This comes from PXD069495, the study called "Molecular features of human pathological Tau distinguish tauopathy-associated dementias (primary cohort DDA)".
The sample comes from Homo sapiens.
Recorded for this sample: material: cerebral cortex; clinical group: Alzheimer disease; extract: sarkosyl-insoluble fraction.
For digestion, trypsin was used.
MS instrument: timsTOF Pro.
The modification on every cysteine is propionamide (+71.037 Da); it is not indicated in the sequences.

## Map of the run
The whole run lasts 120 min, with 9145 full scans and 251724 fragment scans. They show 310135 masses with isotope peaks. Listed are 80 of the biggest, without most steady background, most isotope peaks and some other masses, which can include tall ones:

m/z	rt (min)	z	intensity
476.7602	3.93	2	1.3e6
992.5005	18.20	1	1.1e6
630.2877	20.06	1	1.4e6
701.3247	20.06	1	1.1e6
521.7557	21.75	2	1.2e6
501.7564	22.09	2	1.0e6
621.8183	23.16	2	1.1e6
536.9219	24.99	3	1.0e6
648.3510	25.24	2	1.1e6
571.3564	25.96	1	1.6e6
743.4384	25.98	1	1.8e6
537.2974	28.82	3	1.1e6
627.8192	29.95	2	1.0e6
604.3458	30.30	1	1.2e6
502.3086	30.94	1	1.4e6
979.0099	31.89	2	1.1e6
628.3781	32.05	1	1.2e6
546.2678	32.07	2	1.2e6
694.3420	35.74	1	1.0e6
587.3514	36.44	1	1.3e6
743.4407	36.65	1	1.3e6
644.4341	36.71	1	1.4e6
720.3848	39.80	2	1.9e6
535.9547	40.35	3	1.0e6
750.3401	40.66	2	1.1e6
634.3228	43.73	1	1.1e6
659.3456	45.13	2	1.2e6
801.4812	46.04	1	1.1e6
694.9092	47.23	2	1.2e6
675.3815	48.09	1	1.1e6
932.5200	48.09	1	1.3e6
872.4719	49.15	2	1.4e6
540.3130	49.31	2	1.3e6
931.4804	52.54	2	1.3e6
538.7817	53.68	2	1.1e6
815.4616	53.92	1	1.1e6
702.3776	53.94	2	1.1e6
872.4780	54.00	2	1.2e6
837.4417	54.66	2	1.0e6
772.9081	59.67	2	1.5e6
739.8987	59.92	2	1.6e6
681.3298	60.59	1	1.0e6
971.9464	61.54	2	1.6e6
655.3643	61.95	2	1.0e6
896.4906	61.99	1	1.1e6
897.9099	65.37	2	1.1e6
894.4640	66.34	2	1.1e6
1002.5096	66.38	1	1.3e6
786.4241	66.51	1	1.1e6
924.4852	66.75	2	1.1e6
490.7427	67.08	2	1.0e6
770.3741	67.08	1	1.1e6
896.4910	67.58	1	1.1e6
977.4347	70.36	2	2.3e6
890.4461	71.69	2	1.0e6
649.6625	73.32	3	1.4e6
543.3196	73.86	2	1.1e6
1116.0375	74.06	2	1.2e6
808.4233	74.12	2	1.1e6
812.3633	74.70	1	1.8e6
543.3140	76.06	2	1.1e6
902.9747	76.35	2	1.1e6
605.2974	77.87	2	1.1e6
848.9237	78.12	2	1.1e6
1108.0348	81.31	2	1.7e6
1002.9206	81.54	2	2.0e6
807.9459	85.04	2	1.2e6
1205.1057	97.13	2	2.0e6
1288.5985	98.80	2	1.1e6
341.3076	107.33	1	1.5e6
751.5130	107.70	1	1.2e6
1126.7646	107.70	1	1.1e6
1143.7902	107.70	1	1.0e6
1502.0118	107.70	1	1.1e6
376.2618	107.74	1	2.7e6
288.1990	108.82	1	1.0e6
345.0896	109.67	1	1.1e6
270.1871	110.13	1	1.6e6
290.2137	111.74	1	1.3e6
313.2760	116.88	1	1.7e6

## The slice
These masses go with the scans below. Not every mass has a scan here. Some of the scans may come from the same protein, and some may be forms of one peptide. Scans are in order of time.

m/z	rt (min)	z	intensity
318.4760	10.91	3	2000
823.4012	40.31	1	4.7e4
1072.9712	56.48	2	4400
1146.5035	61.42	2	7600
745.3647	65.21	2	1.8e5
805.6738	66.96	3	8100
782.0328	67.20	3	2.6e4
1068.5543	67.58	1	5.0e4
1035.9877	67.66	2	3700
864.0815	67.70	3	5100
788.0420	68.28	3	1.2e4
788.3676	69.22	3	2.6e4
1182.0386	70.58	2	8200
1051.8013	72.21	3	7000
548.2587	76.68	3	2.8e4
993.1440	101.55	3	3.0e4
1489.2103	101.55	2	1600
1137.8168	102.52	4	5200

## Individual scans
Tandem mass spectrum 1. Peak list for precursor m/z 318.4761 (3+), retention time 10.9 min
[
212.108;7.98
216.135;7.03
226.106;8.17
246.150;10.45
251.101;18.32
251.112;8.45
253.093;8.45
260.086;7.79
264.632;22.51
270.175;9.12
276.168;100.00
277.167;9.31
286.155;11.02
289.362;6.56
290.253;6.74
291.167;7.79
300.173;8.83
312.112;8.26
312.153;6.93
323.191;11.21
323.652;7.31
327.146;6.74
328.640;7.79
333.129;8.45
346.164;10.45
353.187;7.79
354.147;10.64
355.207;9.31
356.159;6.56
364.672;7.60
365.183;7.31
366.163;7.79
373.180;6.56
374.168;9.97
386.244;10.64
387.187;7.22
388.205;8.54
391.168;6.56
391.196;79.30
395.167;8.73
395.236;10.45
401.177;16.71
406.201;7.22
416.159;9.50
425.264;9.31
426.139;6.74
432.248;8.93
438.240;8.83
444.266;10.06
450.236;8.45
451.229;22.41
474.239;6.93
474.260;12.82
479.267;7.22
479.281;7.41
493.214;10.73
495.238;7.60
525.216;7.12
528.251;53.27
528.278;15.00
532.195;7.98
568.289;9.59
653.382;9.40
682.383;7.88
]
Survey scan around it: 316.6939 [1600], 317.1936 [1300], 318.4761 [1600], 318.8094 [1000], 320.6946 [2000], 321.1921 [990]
Ion assignments: y2 = 276.168, y3 = 391.196, y4 = 528.251, y4^2 = 264.632, y5^2 = 346.164, y3-NH3 = 374.168, int. DYH = 416.159, y6-NH3^2 = 395.167
Top candidate: FDYHDTR (95%)

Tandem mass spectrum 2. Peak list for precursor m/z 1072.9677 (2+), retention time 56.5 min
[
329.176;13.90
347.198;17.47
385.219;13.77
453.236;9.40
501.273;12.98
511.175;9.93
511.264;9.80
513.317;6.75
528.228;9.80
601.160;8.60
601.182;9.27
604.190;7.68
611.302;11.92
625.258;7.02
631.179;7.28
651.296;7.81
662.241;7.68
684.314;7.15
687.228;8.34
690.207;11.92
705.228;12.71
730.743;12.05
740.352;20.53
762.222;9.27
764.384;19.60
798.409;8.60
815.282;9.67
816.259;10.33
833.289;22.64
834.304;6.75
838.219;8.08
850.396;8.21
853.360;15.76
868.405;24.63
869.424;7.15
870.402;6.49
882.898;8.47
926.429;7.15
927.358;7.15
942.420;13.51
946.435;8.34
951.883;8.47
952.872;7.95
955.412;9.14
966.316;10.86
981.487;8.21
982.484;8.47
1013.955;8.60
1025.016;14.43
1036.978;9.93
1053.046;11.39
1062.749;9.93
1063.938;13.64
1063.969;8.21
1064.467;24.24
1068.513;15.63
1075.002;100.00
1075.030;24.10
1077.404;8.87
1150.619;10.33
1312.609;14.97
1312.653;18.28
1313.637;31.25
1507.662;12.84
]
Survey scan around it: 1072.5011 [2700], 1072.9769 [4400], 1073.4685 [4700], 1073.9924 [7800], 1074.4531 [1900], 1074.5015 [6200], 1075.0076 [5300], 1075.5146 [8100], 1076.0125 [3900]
Ion assignments: y7 = 868.405, precursor-NH3^2 = 1064.467, b8 = 833.289, y6 = 740.352, y13^2 = 764.384, y11 = 1312.653, y3 = 347.198, y9 = 1068.513, y3-H2O = 329.176, y17-H2O^2 = 942.420, b7 = 705.228, y5 = 611.302, b8-NH3 = 816.259, b8-H2O = 815.282, b6-NH3 = 601.182, b10 = 1077.404, y8 isotope = 982.484, b7-H2O = 687.228, y15^2 = 850.396, y8 = 981.487, precursor-H2O^2 = 1063.969
Top candidate: QDSDGDSQPFSLQETYEAK (99%)

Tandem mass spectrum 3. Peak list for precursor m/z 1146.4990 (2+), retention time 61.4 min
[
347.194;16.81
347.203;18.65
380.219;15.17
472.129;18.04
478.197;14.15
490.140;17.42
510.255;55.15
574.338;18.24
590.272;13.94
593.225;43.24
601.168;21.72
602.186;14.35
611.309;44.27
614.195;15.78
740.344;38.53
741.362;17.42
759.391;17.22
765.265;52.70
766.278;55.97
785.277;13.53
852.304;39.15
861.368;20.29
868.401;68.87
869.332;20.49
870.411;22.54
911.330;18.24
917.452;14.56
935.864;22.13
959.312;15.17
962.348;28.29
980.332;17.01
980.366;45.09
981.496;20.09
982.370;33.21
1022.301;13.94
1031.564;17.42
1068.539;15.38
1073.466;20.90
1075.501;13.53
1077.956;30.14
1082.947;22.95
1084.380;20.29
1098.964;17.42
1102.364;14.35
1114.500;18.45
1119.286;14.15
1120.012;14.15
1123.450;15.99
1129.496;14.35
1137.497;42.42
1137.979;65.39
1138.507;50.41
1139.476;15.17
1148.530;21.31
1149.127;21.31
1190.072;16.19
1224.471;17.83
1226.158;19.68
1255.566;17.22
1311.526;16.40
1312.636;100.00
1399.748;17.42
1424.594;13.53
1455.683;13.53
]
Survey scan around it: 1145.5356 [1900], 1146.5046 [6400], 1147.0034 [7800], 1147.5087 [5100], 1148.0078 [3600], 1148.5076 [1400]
Compared with scan 2, the neutral mass is about 147.06 Da heavier. The peaks in common include scan 2's y3, y5, y6, y7, y8 and y11. Moved by the same mass: scan 2's b7 to 852.304 (b8 here), b8 to 980.366 (b9 here), b10 to 1224.471 (b11 here).
Ion assignments: y11 = 1312.636, y7 = 868.401, precursor-NH3^2 = 1137.979, y4 = 510.255, b7 = 765.265, b9 = 980.366, y5 = 611.309, b5 = 593.225, precursor-H2O^2 = 1137.497, b8 = 852.304, y6 = 740.344, b9-H2O = 962.348, y8 = 981.496, b11 = 1224.471, y3 = 347.194, b12 = 1311.526, y9 = 1068.539, b4 = 478.197, b13 = 1424.594
Top candidate: FQDSDGDSQPFSLQETYEAK (99%)

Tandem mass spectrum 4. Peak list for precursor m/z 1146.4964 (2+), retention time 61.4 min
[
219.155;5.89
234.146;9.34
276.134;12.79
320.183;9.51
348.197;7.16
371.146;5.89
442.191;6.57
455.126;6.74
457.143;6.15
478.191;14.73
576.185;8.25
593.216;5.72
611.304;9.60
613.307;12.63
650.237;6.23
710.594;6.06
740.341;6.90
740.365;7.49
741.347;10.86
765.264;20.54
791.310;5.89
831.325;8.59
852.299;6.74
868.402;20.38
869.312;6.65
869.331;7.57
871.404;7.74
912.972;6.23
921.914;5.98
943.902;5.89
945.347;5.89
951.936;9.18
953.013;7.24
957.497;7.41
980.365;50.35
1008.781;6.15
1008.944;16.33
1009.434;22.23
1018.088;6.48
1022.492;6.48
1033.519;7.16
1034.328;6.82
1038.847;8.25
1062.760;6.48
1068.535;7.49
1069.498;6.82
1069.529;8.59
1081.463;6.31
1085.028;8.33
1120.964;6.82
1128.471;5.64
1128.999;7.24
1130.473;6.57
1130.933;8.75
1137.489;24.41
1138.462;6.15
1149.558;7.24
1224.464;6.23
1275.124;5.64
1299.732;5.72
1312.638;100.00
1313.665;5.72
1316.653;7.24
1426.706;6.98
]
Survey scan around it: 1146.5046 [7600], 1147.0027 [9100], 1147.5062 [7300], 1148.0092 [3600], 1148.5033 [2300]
Same precursor as scan 3 and at about the same time. Shared peaks include that scan's b8, b9, b11, y5, y6, y7, y9 and y11.
Ion assignments: y11 = 1312.638, b9 = 980.365, precursor-H2O^2 = 1137.489, b7 = 765.264, y7 = 868.402, y18^2 = 1008.944, b4 = 478.191, b2 = 276.134, y5 = 611.304, y9 isotope = 1069.529, b5-NH3 = 576.185, y9 = 1068.535, y6 = 740.341, b8 = 852.299, b6 = 650.237, b11 = 1224.464, b5 = 593.216
Top candidate: FQDSDGDSQPFSLQETYEAK (99%)

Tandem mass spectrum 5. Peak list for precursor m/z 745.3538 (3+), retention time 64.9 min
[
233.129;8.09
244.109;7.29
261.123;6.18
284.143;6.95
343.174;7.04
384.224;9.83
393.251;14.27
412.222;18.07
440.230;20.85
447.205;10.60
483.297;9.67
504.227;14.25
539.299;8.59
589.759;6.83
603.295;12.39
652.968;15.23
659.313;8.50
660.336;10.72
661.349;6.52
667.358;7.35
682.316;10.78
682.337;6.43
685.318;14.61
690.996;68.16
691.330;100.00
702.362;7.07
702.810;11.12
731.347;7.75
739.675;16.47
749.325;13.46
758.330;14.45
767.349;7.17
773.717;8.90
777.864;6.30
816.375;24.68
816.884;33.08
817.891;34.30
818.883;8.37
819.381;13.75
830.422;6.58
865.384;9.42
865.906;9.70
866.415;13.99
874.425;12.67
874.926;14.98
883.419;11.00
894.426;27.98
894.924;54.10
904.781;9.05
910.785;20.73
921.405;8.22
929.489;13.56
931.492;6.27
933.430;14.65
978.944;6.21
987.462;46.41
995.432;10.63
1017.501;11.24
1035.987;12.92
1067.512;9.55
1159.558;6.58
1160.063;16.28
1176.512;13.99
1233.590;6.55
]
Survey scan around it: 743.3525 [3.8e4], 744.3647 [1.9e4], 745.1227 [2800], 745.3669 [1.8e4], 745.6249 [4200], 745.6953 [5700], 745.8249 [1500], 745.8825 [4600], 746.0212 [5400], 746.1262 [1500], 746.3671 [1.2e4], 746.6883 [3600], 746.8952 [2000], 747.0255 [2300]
Ion assignments: y17^3 isotope = 691.330, y17^3 = 690.996, y15^2 isotope = 894.924, y16^2 = 987.462, y13^2 isotope = 816.884, y15^2 = 894.426, y13^2 = 816.375, int. PWGV = 440.230, precursor-NH3^3 = 739.675, y7 = 933.430, y12-NH3^2 = 758.330, y3 = 393.251, b4 = 504.227, y14^2 isotope = 866.415, y9 = 1176.512, y6 = 819.381, b8 = 929.489, y17^2 = 1035.987, b5 = 603.295, y11^2 = 702.810, y5 = 682.316, b3 = 447.205, int. GVVQ = 384.224, y14^2 = 865.906, int. PWGVV = 539.299, b15^2 = 921.405, a2 = 233.129, int. PWGVVQ = 667.358, b6 = 702.362, int. WGV = 343.174, b7 = 830.422, y16-NH3^2 = 978.944, b2 = 261.123
Top candidate: YPWGVVQVENENHCDFVK (99%)

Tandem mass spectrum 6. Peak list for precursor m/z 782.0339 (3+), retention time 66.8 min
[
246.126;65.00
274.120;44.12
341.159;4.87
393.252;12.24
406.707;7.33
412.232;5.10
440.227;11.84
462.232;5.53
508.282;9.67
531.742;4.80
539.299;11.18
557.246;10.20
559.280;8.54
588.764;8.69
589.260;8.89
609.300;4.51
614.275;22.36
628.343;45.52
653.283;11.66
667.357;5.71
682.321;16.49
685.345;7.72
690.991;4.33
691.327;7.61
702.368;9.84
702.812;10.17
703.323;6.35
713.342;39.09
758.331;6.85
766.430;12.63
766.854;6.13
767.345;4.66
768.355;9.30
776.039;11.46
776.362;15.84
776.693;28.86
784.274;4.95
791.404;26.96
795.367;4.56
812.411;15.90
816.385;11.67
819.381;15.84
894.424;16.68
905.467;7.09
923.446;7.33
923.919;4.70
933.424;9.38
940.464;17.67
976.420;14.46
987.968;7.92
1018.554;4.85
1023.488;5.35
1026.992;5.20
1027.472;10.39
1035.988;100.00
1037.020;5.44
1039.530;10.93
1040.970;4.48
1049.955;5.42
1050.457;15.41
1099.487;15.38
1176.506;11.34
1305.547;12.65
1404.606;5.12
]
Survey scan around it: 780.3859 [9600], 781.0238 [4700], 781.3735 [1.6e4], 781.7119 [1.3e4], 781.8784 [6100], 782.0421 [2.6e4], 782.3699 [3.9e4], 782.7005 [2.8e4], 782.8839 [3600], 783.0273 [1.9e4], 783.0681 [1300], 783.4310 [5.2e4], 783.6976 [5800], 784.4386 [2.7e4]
Ion assignments: none made
Top candidate: not identified

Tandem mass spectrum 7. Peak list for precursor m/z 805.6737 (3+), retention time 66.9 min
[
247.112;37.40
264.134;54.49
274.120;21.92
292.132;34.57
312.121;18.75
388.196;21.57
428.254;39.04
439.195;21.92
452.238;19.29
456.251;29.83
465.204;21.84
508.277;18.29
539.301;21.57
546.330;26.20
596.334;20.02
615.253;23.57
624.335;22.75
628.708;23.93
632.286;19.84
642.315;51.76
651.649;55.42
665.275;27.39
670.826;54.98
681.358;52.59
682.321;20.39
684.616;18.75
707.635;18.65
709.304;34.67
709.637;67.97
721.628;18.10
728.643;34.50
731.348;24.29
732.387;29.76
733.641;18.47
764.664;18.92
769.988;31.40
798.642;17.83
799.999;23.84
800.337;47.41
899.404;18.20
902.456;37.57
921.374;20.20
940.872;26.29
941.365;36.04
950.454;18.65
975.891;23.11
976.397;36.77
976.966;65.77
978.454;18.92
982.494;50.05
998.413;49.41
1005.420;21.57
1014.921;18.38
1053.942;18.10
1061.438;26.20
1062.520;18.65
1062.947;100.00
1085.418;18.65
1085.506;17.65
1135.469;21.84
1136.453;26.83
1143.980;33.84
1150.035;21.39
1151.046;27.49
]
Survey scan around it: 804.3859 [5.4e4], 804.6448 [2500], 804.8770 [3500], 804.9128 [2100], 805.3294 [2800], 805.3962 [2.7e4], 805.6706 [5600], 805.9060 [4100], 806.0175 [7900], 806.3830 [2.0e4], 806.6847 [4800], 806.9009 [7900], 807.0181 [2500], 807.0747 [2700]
Ion assignments: a2 = 264.134, precursor-NH3^3 isotope = 800.337, b2 = 292.132, y18^2 = 1143.980, b6 = 731.348, precursor-NH3^3 = 799.999, b5-NH3 = 615.253, b2-H2O = 274.120, y18-NH3^2 = 1135.469, y16-NH3^2 = 1005.420, y5 = 682.321, b5 = 632.286, b17^2 = 1085.418, y4 = 508.277, y17-NH3^2 = 1053.942
Top candidate: QYPWGVVQVENENHCDFVK + an iron(III) ion in place of three protons (+52.911 Da) (site open) (40%)

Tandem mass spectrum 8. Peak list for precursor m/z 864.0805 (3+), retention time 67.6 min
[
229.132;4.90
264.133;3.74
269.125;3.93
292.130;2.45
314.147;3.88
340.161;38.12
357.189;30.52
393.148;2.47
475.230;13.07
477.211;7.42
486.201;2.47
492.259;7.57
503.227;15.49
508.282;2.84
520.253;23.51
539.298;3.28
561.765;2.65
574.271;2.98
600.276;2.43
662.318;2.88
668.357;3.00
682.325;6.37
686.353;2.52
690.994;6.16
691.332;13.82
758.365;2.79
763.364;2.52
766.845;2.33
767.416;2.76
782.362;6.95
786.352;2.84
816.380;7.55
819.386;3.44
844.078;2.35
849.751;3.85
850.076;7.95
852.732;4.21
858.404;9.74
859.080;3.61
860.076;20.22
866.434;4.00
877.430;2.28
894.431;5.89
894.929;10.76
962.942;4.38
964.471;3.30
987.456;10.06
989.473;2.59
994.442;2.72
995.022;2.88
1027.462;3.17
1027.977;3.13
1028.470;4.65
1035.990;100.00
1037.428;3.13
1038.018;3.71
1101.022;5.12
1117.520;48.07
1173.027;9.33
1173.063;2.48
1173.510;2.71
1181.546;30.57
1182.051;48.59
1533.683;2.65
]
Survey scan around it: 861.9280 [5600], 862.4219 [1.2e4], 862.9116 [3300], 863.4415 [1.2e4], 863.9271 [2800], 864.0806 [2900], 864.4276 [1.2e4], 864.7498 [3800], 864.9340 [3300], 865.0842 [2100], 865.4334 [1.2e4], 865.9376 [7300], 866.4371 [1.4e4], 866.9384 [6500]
Relative to scan 5, this peptide measures about 356.18 Da heavier. Recurring here: that scan's y5, y6, y13^2, y15^2, y16^2 and y17^2.
Ion assignments: y17^2 = 1035.990, y19^2 isotope = 1182.051, y18^2 = 1117.520, b3-NH3 = 340.161, y19^2 = 1181.546, b3 = 357.189, b4 = 520.253, b4-NH3 = 503.227, y15^2 isotope = 894.929, y16^2 = 987.456, precursor-NH3^3 = 858.404, b19^2 = 1173.027, a4 = 492.259, y13^2 = 816.380, y5 = 682.325, y15^2 = 894.431, b2 = 229.132, int. QY-CO = 264.133, y6 = 819.386, int. PWGVV = 539.298, y4 = 508.282, b6-NH3 = 786.352, int. QY = 292.130, b5-NH3 = 600.276, y12^2 = 766.845, b15-H2O^2 = 877.430
Top candidate: AR[Deamidated]QYPWGVVQVENENHCDFVK (90%)

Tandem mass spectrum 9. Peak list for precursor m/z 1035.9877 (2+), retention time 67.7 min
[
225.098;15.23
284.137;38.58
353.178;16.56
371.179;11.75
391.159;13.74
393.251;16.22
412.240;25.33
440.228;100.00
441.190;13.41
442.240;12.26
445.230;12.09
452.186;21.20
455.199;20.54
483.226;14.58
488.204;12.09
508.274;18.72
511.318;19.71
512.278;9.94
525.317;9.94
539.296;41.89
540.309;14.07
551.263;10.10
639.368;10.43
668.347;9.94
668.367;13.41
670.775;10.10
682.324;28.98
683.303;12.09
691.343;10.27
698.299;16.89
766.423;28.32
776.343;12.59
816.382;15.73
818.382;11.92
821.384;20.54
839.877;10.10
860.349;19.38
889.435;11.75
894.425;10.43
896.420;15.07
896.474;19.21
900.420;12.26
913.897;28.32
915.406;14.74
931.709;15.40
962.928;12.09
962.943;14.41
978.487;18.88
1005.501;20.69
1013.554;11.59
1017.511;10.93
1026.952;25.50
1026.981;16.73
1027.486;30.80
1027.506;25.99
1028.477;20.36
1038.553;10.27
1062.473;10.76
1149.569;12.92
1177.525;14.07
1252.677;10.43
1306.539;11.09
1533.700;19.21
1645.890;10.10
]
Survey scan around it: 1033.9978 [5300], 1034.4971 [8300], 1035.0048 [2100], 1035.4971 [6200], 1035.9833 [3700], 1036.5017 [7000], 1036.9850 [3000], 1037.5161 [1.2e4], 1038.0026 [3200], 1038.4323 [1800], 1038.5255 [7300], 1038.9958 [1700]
Against scan 5, this peptide measures about 163.08 Da lighter. Recurring here: scan 5's y3, y5, y13^2 and y15^2. Shifted by that mass, divided by the ion's charge: scan 5's b6 to 539.296 (b5 here), b8 to 766.423 (b7 here), b15^2 to 839.877 (b14^2 here).
Ion assignments: b4 = 440.228, b5 = 539.296, b2 = 284.137, precursor-NH3^2 = 1027.486, y5 = 682.324, b7 = 766.423, y4 = 508.274, precursor-H2O^2 = 1026.981, y3 = 393.251, y13^2 = 816.382, y7-H2O = 915.406, b16^2 = 962.943, y8 = 1062.473, y15^2 = 894.425, b14^2 = 839.877
Top candidate: PWGVVQVENENHCDFVK (99%)

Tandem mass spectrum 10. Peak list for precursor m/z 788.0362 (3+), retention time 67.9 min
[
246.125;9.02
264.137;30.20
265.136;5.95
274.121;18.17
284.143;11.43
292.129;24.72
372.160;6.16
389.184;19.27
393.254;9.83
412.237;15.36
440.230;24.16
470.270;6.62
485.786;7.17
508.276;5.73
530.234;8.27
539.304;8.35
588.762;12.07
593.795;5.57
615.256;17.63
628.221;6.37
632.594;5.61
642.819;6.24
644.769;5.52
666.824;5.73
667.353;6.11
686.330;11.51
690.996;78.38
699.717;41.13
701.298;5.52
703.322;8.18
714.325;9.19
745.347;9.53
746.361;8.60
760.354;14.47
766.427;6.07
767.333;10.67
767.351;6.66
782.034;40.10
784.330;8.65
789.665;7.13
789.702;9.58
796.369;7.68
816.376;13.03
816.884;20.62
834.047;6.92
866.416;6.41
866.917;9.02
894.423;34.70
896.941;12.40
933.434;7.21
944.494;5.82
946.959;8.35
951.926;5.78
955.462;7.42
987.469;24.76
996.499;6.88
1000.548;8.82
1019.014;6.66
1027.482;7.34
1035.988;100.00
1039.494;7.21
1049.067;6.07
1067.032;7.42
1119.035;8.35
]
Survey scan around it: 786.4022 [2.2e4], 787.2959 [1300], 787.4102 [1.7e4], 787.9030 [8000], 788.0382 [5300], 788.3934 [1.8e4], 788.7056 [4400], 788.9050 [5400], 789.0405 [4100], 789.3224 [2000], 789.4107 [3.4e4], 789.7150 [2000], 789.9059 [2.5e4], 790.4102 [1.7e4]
Compared with scan 5, the neutral mass is about 128.05 Da heavier. Shared peaks include that scan's y3, y7, y13^2, y15^2, y16^2, y17^2 and y17^3.
Ion assignments: y17^2 = 1035.988, y17^3 = 690.996, precursor-H2O^3 = 782.034, y15^2 = 894.423, a2 = 264.137, y16^2 = 987.469, b2 = 292.129, int. PWGV = 440.230, y13^2 isotope = 816.884, b3 = 389.184, b2-H2O = 274.121, b5-NH3 = 615.256, y13^2 = 816.376, y9^2 = 588.762, int. PW = 284.143, y3 = 393.254, y18^3 = 745.347, b6-NH3 = 714.325, y4-NH3^2 = 246.125, y17-NH3^2 = 1027.482, y7 = 933.434, b3-NH3 = 372.160, y4 = 508.276, y10-NH3^2 = 644.769
Top candidate: QYPWGVVQVENENHCDFVK (90%)

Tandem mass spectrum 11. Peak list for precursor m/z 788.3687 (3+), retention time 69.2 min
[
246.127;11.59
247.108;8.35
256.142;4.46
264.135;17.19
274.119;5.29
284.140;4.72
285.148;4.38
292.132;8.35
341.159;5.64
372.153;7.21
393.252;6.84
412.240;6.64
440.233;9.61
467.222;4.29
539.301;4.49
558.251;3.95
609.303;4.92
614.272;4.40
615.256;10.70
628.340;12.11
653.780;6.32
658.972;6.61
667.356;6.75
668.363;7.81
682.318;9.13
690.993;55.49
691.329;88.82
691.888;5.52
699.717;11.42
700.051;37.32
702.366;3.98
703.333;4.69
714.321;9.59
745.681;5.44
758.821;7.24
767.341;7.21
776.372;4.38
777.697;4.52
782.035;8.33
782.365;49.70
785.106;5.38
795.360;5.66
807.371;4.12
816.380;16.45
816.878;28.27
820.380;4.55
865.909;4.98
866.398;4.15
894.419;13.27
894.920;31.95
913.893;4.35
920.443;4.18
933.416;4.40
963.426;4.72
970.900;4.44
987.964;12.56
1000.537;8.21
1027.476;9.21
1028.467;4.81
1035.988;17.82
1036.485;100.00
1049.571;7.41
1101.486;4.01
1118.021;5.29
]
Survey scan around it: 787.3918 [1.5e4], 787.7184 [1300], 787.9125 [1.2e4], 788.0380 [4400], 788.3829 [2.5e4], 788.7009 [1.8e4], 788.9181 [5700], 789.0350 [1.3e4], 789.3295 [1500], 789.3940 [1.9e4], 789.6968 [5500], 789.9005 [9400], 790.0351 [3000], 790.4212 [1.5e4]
Relative to scan 10, the neutral mass is about 1.00 Da heavier. The peaks in common include scan 10's b2, y3 and y7. Shifted by that mass, divided by the ion's charge: scan 10's y13^2 to 816.878, y15^2 to 894.920, y16^2 to 987.964, y17^2 to 1036.485, y17^3 to 691.329.
Ion assignments: y17^2 = 1036.485, y17^3 = 691.329, precursor-H2O^3 = 782.365, y15^2 = 894.920, y13^2 = 816.878, a2 = 264.135, y16^2 = 987.964, y4-NH3^2 = 246.127, b5-NH3 = 615.256, int. PWGV = 440.233, b6-NH3 = 714.321, y17-H2O^2 = 1027.476, y5 = 682.318, b2 = 292.132, y12-NH3^2 = 758.821, b3-NH3 = 372.153, y12^2 = 767.341, y3 = 393.252, int. PWGVVQ = 667.356, y16^3 = 658.972, y10^2 = 653.780, y18^3 = 745.681, b2-H2O = 274.119, y18^2 = 1118.021, int. PW = 284.140, int. PWGVV = 539.301, b5-H2O = 614.272, y7 = 933.416, y7^2 = 467.222, y14^2 = 866.398
Top candidate: QYPWGVVQVEN[Deamidated]ENHCDFVK (75%) or QYPWGVVQ[Deamidated]VENENHCDFVK (10%) or QYPWGVVQVENEN[Deamidated]HCDFVK (10%)

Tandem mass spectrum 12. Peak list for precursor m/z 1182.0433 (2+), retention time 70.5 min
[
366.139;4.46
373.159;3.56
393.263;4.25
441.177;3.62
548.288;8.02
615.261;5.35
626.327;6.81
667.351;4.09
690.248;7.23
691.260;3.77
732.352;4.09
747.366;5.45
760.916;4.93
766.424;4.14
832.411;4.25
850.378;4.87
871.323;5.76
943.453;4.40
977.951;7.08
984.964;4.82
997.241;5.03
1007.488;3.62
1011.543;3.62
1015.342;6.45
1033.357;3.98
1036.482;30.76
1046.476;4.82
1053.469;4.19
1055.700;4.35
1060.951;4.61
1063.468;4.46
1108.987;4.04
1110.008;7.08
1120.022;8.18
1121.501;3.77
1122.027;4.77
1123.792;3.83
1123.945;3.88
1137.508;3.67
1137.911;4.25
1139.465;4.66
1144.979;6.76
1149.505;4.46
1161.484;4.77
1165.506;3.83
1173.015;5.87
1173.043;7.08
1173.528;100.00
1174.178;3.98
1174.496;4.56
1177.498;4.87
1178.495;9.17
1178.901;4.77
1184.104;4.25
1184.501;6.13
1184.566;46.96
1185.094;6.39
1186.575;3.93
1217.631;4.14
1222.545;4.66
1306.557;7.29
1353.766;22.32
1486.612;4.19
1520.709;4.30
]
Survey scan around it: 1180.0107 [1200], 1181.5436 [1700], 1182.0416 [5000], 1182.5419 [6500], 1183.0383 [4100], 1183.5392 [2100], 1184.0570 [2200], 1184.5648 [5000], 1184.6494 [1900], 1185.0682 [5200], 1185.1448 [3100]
Ion assignments: none made
Top candidate: no confident match

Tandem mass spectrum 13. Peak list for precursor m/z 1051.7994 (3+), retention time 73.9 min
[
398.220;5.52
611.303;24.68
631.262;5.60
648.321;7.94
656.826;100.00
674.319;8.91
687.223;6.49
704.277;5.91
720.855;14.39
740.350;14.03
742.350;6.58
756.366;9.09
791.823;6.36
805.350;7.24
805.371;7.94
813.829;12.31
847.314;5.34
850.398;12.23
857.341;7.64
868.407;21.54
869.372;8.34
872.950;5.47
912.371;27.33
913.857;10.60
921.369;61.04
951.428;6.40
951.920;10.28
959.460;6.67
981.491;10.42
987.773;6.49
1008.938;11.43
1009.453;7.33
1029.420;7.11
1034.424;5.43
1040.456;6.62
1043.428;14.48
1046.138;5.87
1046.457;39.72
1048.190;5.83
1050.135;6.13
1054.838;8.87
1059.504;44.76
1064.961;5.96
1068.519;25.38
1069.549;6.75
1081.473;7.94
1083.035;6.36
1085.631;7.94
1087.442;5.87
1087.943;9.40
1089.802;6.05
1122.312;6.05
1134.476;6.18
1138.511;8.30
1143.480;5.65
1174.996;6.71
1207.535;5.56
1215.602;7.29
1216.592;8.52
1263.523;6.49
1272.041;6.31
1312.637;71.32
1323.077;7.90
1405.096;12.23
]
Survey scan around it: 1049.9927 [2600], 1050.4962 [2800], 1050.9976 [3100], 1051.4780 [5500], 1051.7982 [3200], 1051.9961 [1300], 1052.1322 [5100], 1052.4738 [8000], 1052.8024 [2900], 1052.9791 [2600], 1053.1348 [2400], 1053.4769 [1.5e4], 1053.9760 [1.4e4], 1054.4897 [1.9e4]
Compared with scan 3, the neutral mass is about 861.39 Da heavier. Shared peaks include scan 3's y5, y6, y7, y8, y9 and y11.
Ion assignments: y11^2 = 656.826, y11 = 1312.637, b16^2 = 921.369, b16-H2O^2 = 912.371, y9 = 1068.519, y5 = 611.303, y7 = 868.407, b18^2 = 1043.428, y12^2 = 720.855, y6 = 740.350, b14^2 = 813.829, y15^2 = 850.398, y18^2 = 1008.938, y8 = 981.491, b5 = 674.319, y11-NH3^2 = 648.321, b15^2 = 857.341, b8 = 1009.453, y10 = 1215.602, b6 = 805.350, y21^2 = 1174.996, b22-NH3^2 = 1263.523, y17^2 = 951.428, b22^2 = 1272.041, b20-H2O^2 = 1134.476, precursor-NH3^3 = 1046.138, b20^2 = 1143.480, b21^2 = 1207.535, b3-H2O = 398.220, b18-H2O^2 = 1034.424
Top candidate: CKLEEMGFQDSDGDSQPFSLQETYEAK (99%)

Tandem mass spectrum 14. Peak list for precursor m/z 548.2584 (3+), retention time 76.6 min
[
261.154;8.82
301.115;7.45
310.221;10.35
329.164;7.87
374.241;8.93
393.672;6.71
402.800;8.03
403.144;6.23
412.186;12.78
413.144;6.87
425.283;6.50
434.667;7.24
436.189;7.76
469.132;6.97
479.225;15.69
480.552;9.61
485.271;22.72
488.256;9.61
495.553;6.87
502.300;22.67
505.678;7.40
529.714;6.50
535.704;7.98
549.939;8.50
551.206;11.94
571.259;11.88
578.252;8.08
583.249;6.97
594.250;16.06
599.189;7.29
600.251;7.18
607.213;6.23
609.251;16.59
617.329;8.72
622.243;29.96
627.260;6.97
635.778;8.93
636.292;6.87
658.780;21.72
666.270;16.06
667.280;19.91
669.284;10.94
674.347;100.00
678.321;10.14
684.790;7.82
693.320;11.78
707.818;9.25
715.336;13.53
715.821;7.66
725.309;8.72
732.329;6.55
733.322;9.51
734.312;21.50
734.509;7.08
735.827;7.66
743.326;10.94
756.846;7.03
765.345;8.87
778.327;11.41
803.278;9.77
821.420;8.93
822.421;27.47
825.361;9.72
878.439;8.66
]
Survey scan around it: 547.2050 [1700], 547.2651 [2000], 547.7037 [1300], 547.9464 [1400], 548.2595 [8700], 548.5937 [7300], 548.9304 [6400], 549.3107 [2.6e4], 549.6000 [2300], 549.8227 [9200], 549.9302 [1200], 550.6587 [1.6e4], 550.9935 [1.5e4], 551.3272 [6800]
Ion assignments: y6 = 674.347, y4-NH3 = 485.271, y4 = 502.300, b6 = 666.270, y3 = 374.241, y7 = 821.420, b7 = 765.345, y2 = 261.154, y5 = 617.329, y8 = 878.439, y6-NH3^2 = 329.164, int. GDQ = 301.115
Top candidate: LTIVDAVGFGDQINK with an iron(III) ion in place of three protons (+52.911 Da); the site is not settled (90%)

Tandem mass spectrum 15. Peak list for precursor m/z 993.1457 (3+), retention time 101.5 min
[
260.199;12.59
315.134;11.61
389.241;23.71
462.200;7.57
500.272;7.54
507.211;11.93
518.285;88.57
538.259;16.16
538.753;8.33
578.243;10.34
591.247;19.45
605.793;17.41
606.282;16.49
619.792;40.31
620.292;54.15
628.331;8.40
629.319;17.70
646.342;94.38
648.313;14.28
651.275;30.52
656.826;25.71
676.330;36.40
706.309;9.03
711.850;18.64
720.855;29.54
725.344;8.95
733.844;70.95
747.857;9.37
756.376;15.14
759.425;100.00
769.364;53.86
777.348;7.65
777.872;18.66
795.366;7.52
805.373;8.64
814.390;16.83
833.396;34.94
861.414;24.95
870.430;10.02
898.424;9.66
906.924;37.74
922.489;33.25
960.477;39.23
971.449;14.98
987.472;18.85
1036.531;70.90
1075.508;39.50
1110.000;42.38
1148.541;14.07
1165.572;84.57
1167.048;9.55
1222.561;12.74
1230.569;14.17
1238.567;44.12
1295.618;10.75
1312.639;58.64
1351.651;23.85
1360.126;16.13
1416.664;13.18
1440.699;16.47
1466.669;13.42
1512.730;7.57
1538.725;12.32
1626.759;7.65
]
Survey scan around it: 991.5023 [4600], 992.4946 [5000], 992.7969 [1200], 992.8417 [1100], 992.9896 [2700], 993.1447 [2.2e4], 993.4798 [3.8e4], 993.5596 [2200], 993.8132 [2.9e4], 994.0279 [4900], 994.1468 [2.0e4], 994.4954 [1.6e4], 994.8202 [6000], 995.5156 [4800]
Ion assignments: y6 = 759.425, y5 = 646.342, y4 = 518.285, y9 = 1165.572, b12^2 = 733.844, y8 = 1036.531, y10 = 1312.639, b10^2 isotope = 620.292, b13^2 = 769.364, b10 = 1238.567, b18^2 = 1110.000, b10^2 = 619.792, b9 = 1075.508, b8 = 960.477, b15^2 = 906.924, b11^2 = 676.330, b14^2 = 833.396, y7 = 922.489, b5 = 651.275, y11^2 = 720.855, y10^2 = 656.826, b7 = 861.414, b11 = 1351.651, y3 = 389.241, precursor-NH3^3 = 987.472, y11-H2O^2 = 711.850, y5-NH3 = 629.319, y11 = 1440.699, b9^2 = 538.259, y12^2 = 756.376, b16^2 = 971.449, y10-NH3^2 = 648.313, b20^2 = 1230.569, y9-NH3 = 1148.541, b12 = 1466.669, y2 = 260.199, int. DYID = 507.211, y10-NH3 = 1295.618, y14^2 = 870.430, b15-NH3^2 = 898.424, y12-NH3^2 = 747.857, b12-NH3^2 = 725.344, y13-NH3^2 = 805.373, y5-H2O = 628.331, y13 = 1626.759, int. DAQF = 462.200, y4-H2O = 500.272
Top candidate: DESYRPIVDYIDAQFENYLQEELK (99%)

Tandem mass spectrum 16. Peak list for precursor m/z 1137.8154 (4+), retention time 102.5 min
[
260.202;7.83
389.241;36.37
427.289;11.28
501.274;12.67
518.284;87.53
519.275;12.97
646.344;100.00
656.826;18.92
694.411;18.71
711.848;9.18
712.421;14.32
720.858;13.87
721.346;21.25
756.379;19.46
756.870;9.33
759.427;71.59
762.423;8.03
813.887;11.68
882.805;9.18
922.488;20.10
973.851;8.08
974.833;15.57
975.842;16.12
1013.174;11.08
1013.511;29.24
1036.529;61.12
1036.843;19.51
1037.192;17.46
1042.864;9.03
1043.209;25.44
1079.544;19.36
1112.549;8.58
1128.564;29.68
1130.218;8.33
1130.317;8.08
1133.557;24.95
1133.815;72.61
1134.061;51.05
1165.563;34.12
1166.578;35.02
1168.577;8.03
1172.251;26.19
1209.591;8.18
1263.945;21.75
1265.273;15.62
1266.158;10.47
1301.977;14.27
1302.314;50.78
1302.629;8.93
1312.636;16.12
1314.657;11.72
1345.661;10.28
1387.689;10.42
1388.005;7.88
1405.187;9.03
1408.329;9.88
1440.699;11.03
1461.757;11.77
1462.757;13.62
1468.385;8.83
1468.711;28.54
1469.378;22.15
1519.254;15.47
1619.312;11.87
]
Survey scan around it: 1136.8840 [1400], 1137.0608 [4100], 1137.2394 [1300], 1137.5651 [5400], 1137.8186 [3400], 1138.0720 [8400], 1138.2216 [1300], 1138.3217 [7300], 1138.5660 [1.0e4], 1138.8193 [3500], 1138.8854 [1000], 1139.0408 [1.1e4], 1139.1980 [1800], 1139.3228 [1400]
Compared with scan 15, this peptide measures about 1570.82 Da heavier. Shared peaks include scan 15's y7, y8, y9, y10, y10^2, y11, y11^2 and y12^2. Shifted by that mass, divided by the ion's charge: scan 15's b10^2 to 1405.187 (b25^2 here), b11^2 to 1461.757 (b26^2 here), b12^2 to 1519.254 (b27^2 here).
Ion assignments: y5 = 646.344, y4 = 518.284, precursor-NH3^4 isotope = 1133.815, y6 = 759.427, y8 = 1036.529, precursor-NH3^4 2nd isotope = 1134.061, y3 = 389.241, y9 = 1165.563, b30^3 = 1128.564, b27^3 isotope = 1013.511, precursor-NH3^4 = 1133.557, b33^3 = 1263.945, y7 = 922.488, b28^3 = 1036.843, y12^2 = 756.379, b29^3 = 1079.544, y10^2 = 656.826, b7-H2O = 694.411, y10 = 1312.636, b26^3 = 974.833, b27^2 = 1519.254, b7 = 712.421, y11^2 = 720.858, b26^2 = 1461.757, b24-H2O^2 = 1314.657, y13^2 = 813.887, b4 = 427.289, b27^3 = 1013.174, y11 = 1440.699, b23^2 = 1266.158, y11-H2O^2 = 711.848, b25^2 = 1405.187, b32^3 = 1209.591, y2 = 260.202
Top candidate: LTIVDAVGFGDQINKDESYRPIVDYIDAQFENYLQEELK (90%)

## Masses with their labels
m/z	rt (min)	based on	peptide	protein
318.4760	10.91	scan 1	FDYHDTR	SEPTIN8
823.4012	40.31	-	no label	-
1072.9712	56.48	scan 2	QDSDGDSQPFSLQETYEAK	SEPTIN8
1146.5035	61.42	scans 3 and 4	FQDSDGDSQPFSLQETYEAK	SEPTIN8
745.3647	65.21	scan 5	YPWGVVQVENENHCDFVK	SEPTIN8 (or a close relative)
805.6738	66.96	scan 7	QYPWGVVQVENENHCDFVK + an iron(III) ion in place of three protons (+52.911 Da) (site open) (only a guess)	SEPTIN8 (or a close relative), if the peptide is right
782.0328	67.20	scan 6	no label	-
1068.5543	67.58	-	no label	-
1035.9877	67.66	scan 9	PWGVVQVENENHCDFVK	SEPTIN8 (or a close relative)
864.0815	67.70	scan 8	AR[Deamidated]QYPWGVVQVENENHCDFVK	SEPTIN8 (or a close relative)
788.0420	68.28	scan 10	QYPWGVVQVENENHCDFVK	SEPTIN8 (or a close relative)
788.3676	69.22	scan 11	QYPWGVVQVEN[Deamidated]ENHCDFVK (site uncertain)	SEPTIN8 (or a close relative)
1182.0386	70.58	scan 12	no label	-
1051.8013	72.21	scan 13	CKLEEMGFQDSDGDSQPFSLQETYEAK	SEPTIN8
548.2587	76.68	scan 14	LTIVDAVGFGDQINK with an iron(III) ion in place of three protons (+52.911 Da) (unlocalised)	SEPTIN8
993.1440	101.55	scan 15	DESYRPIVDYIDAQFENYLQEELK	SEPTIN8
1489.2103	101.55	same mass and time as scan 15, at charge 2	DESYRPIVDYIDAQFENYLQEELK	SEPTIN8
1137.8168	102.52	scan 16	LTIVDAVGFGDQINKDESYRPIVDYIDAQFENYLQEELK	SEPTIN8

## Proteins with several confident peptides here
- Scans 1, 2, 3, 4, 5, 8, 9, 10, 11, 13, 14, 15 and 16: 11 peptides of Septin-8 (SEPTIN8, Q92599). These scans cover residues 99-137, 143-149, 255-275 and 303-329 of its 483 residues. 4 of the peptides could also come from a close relative. Scan 7 may belong here too.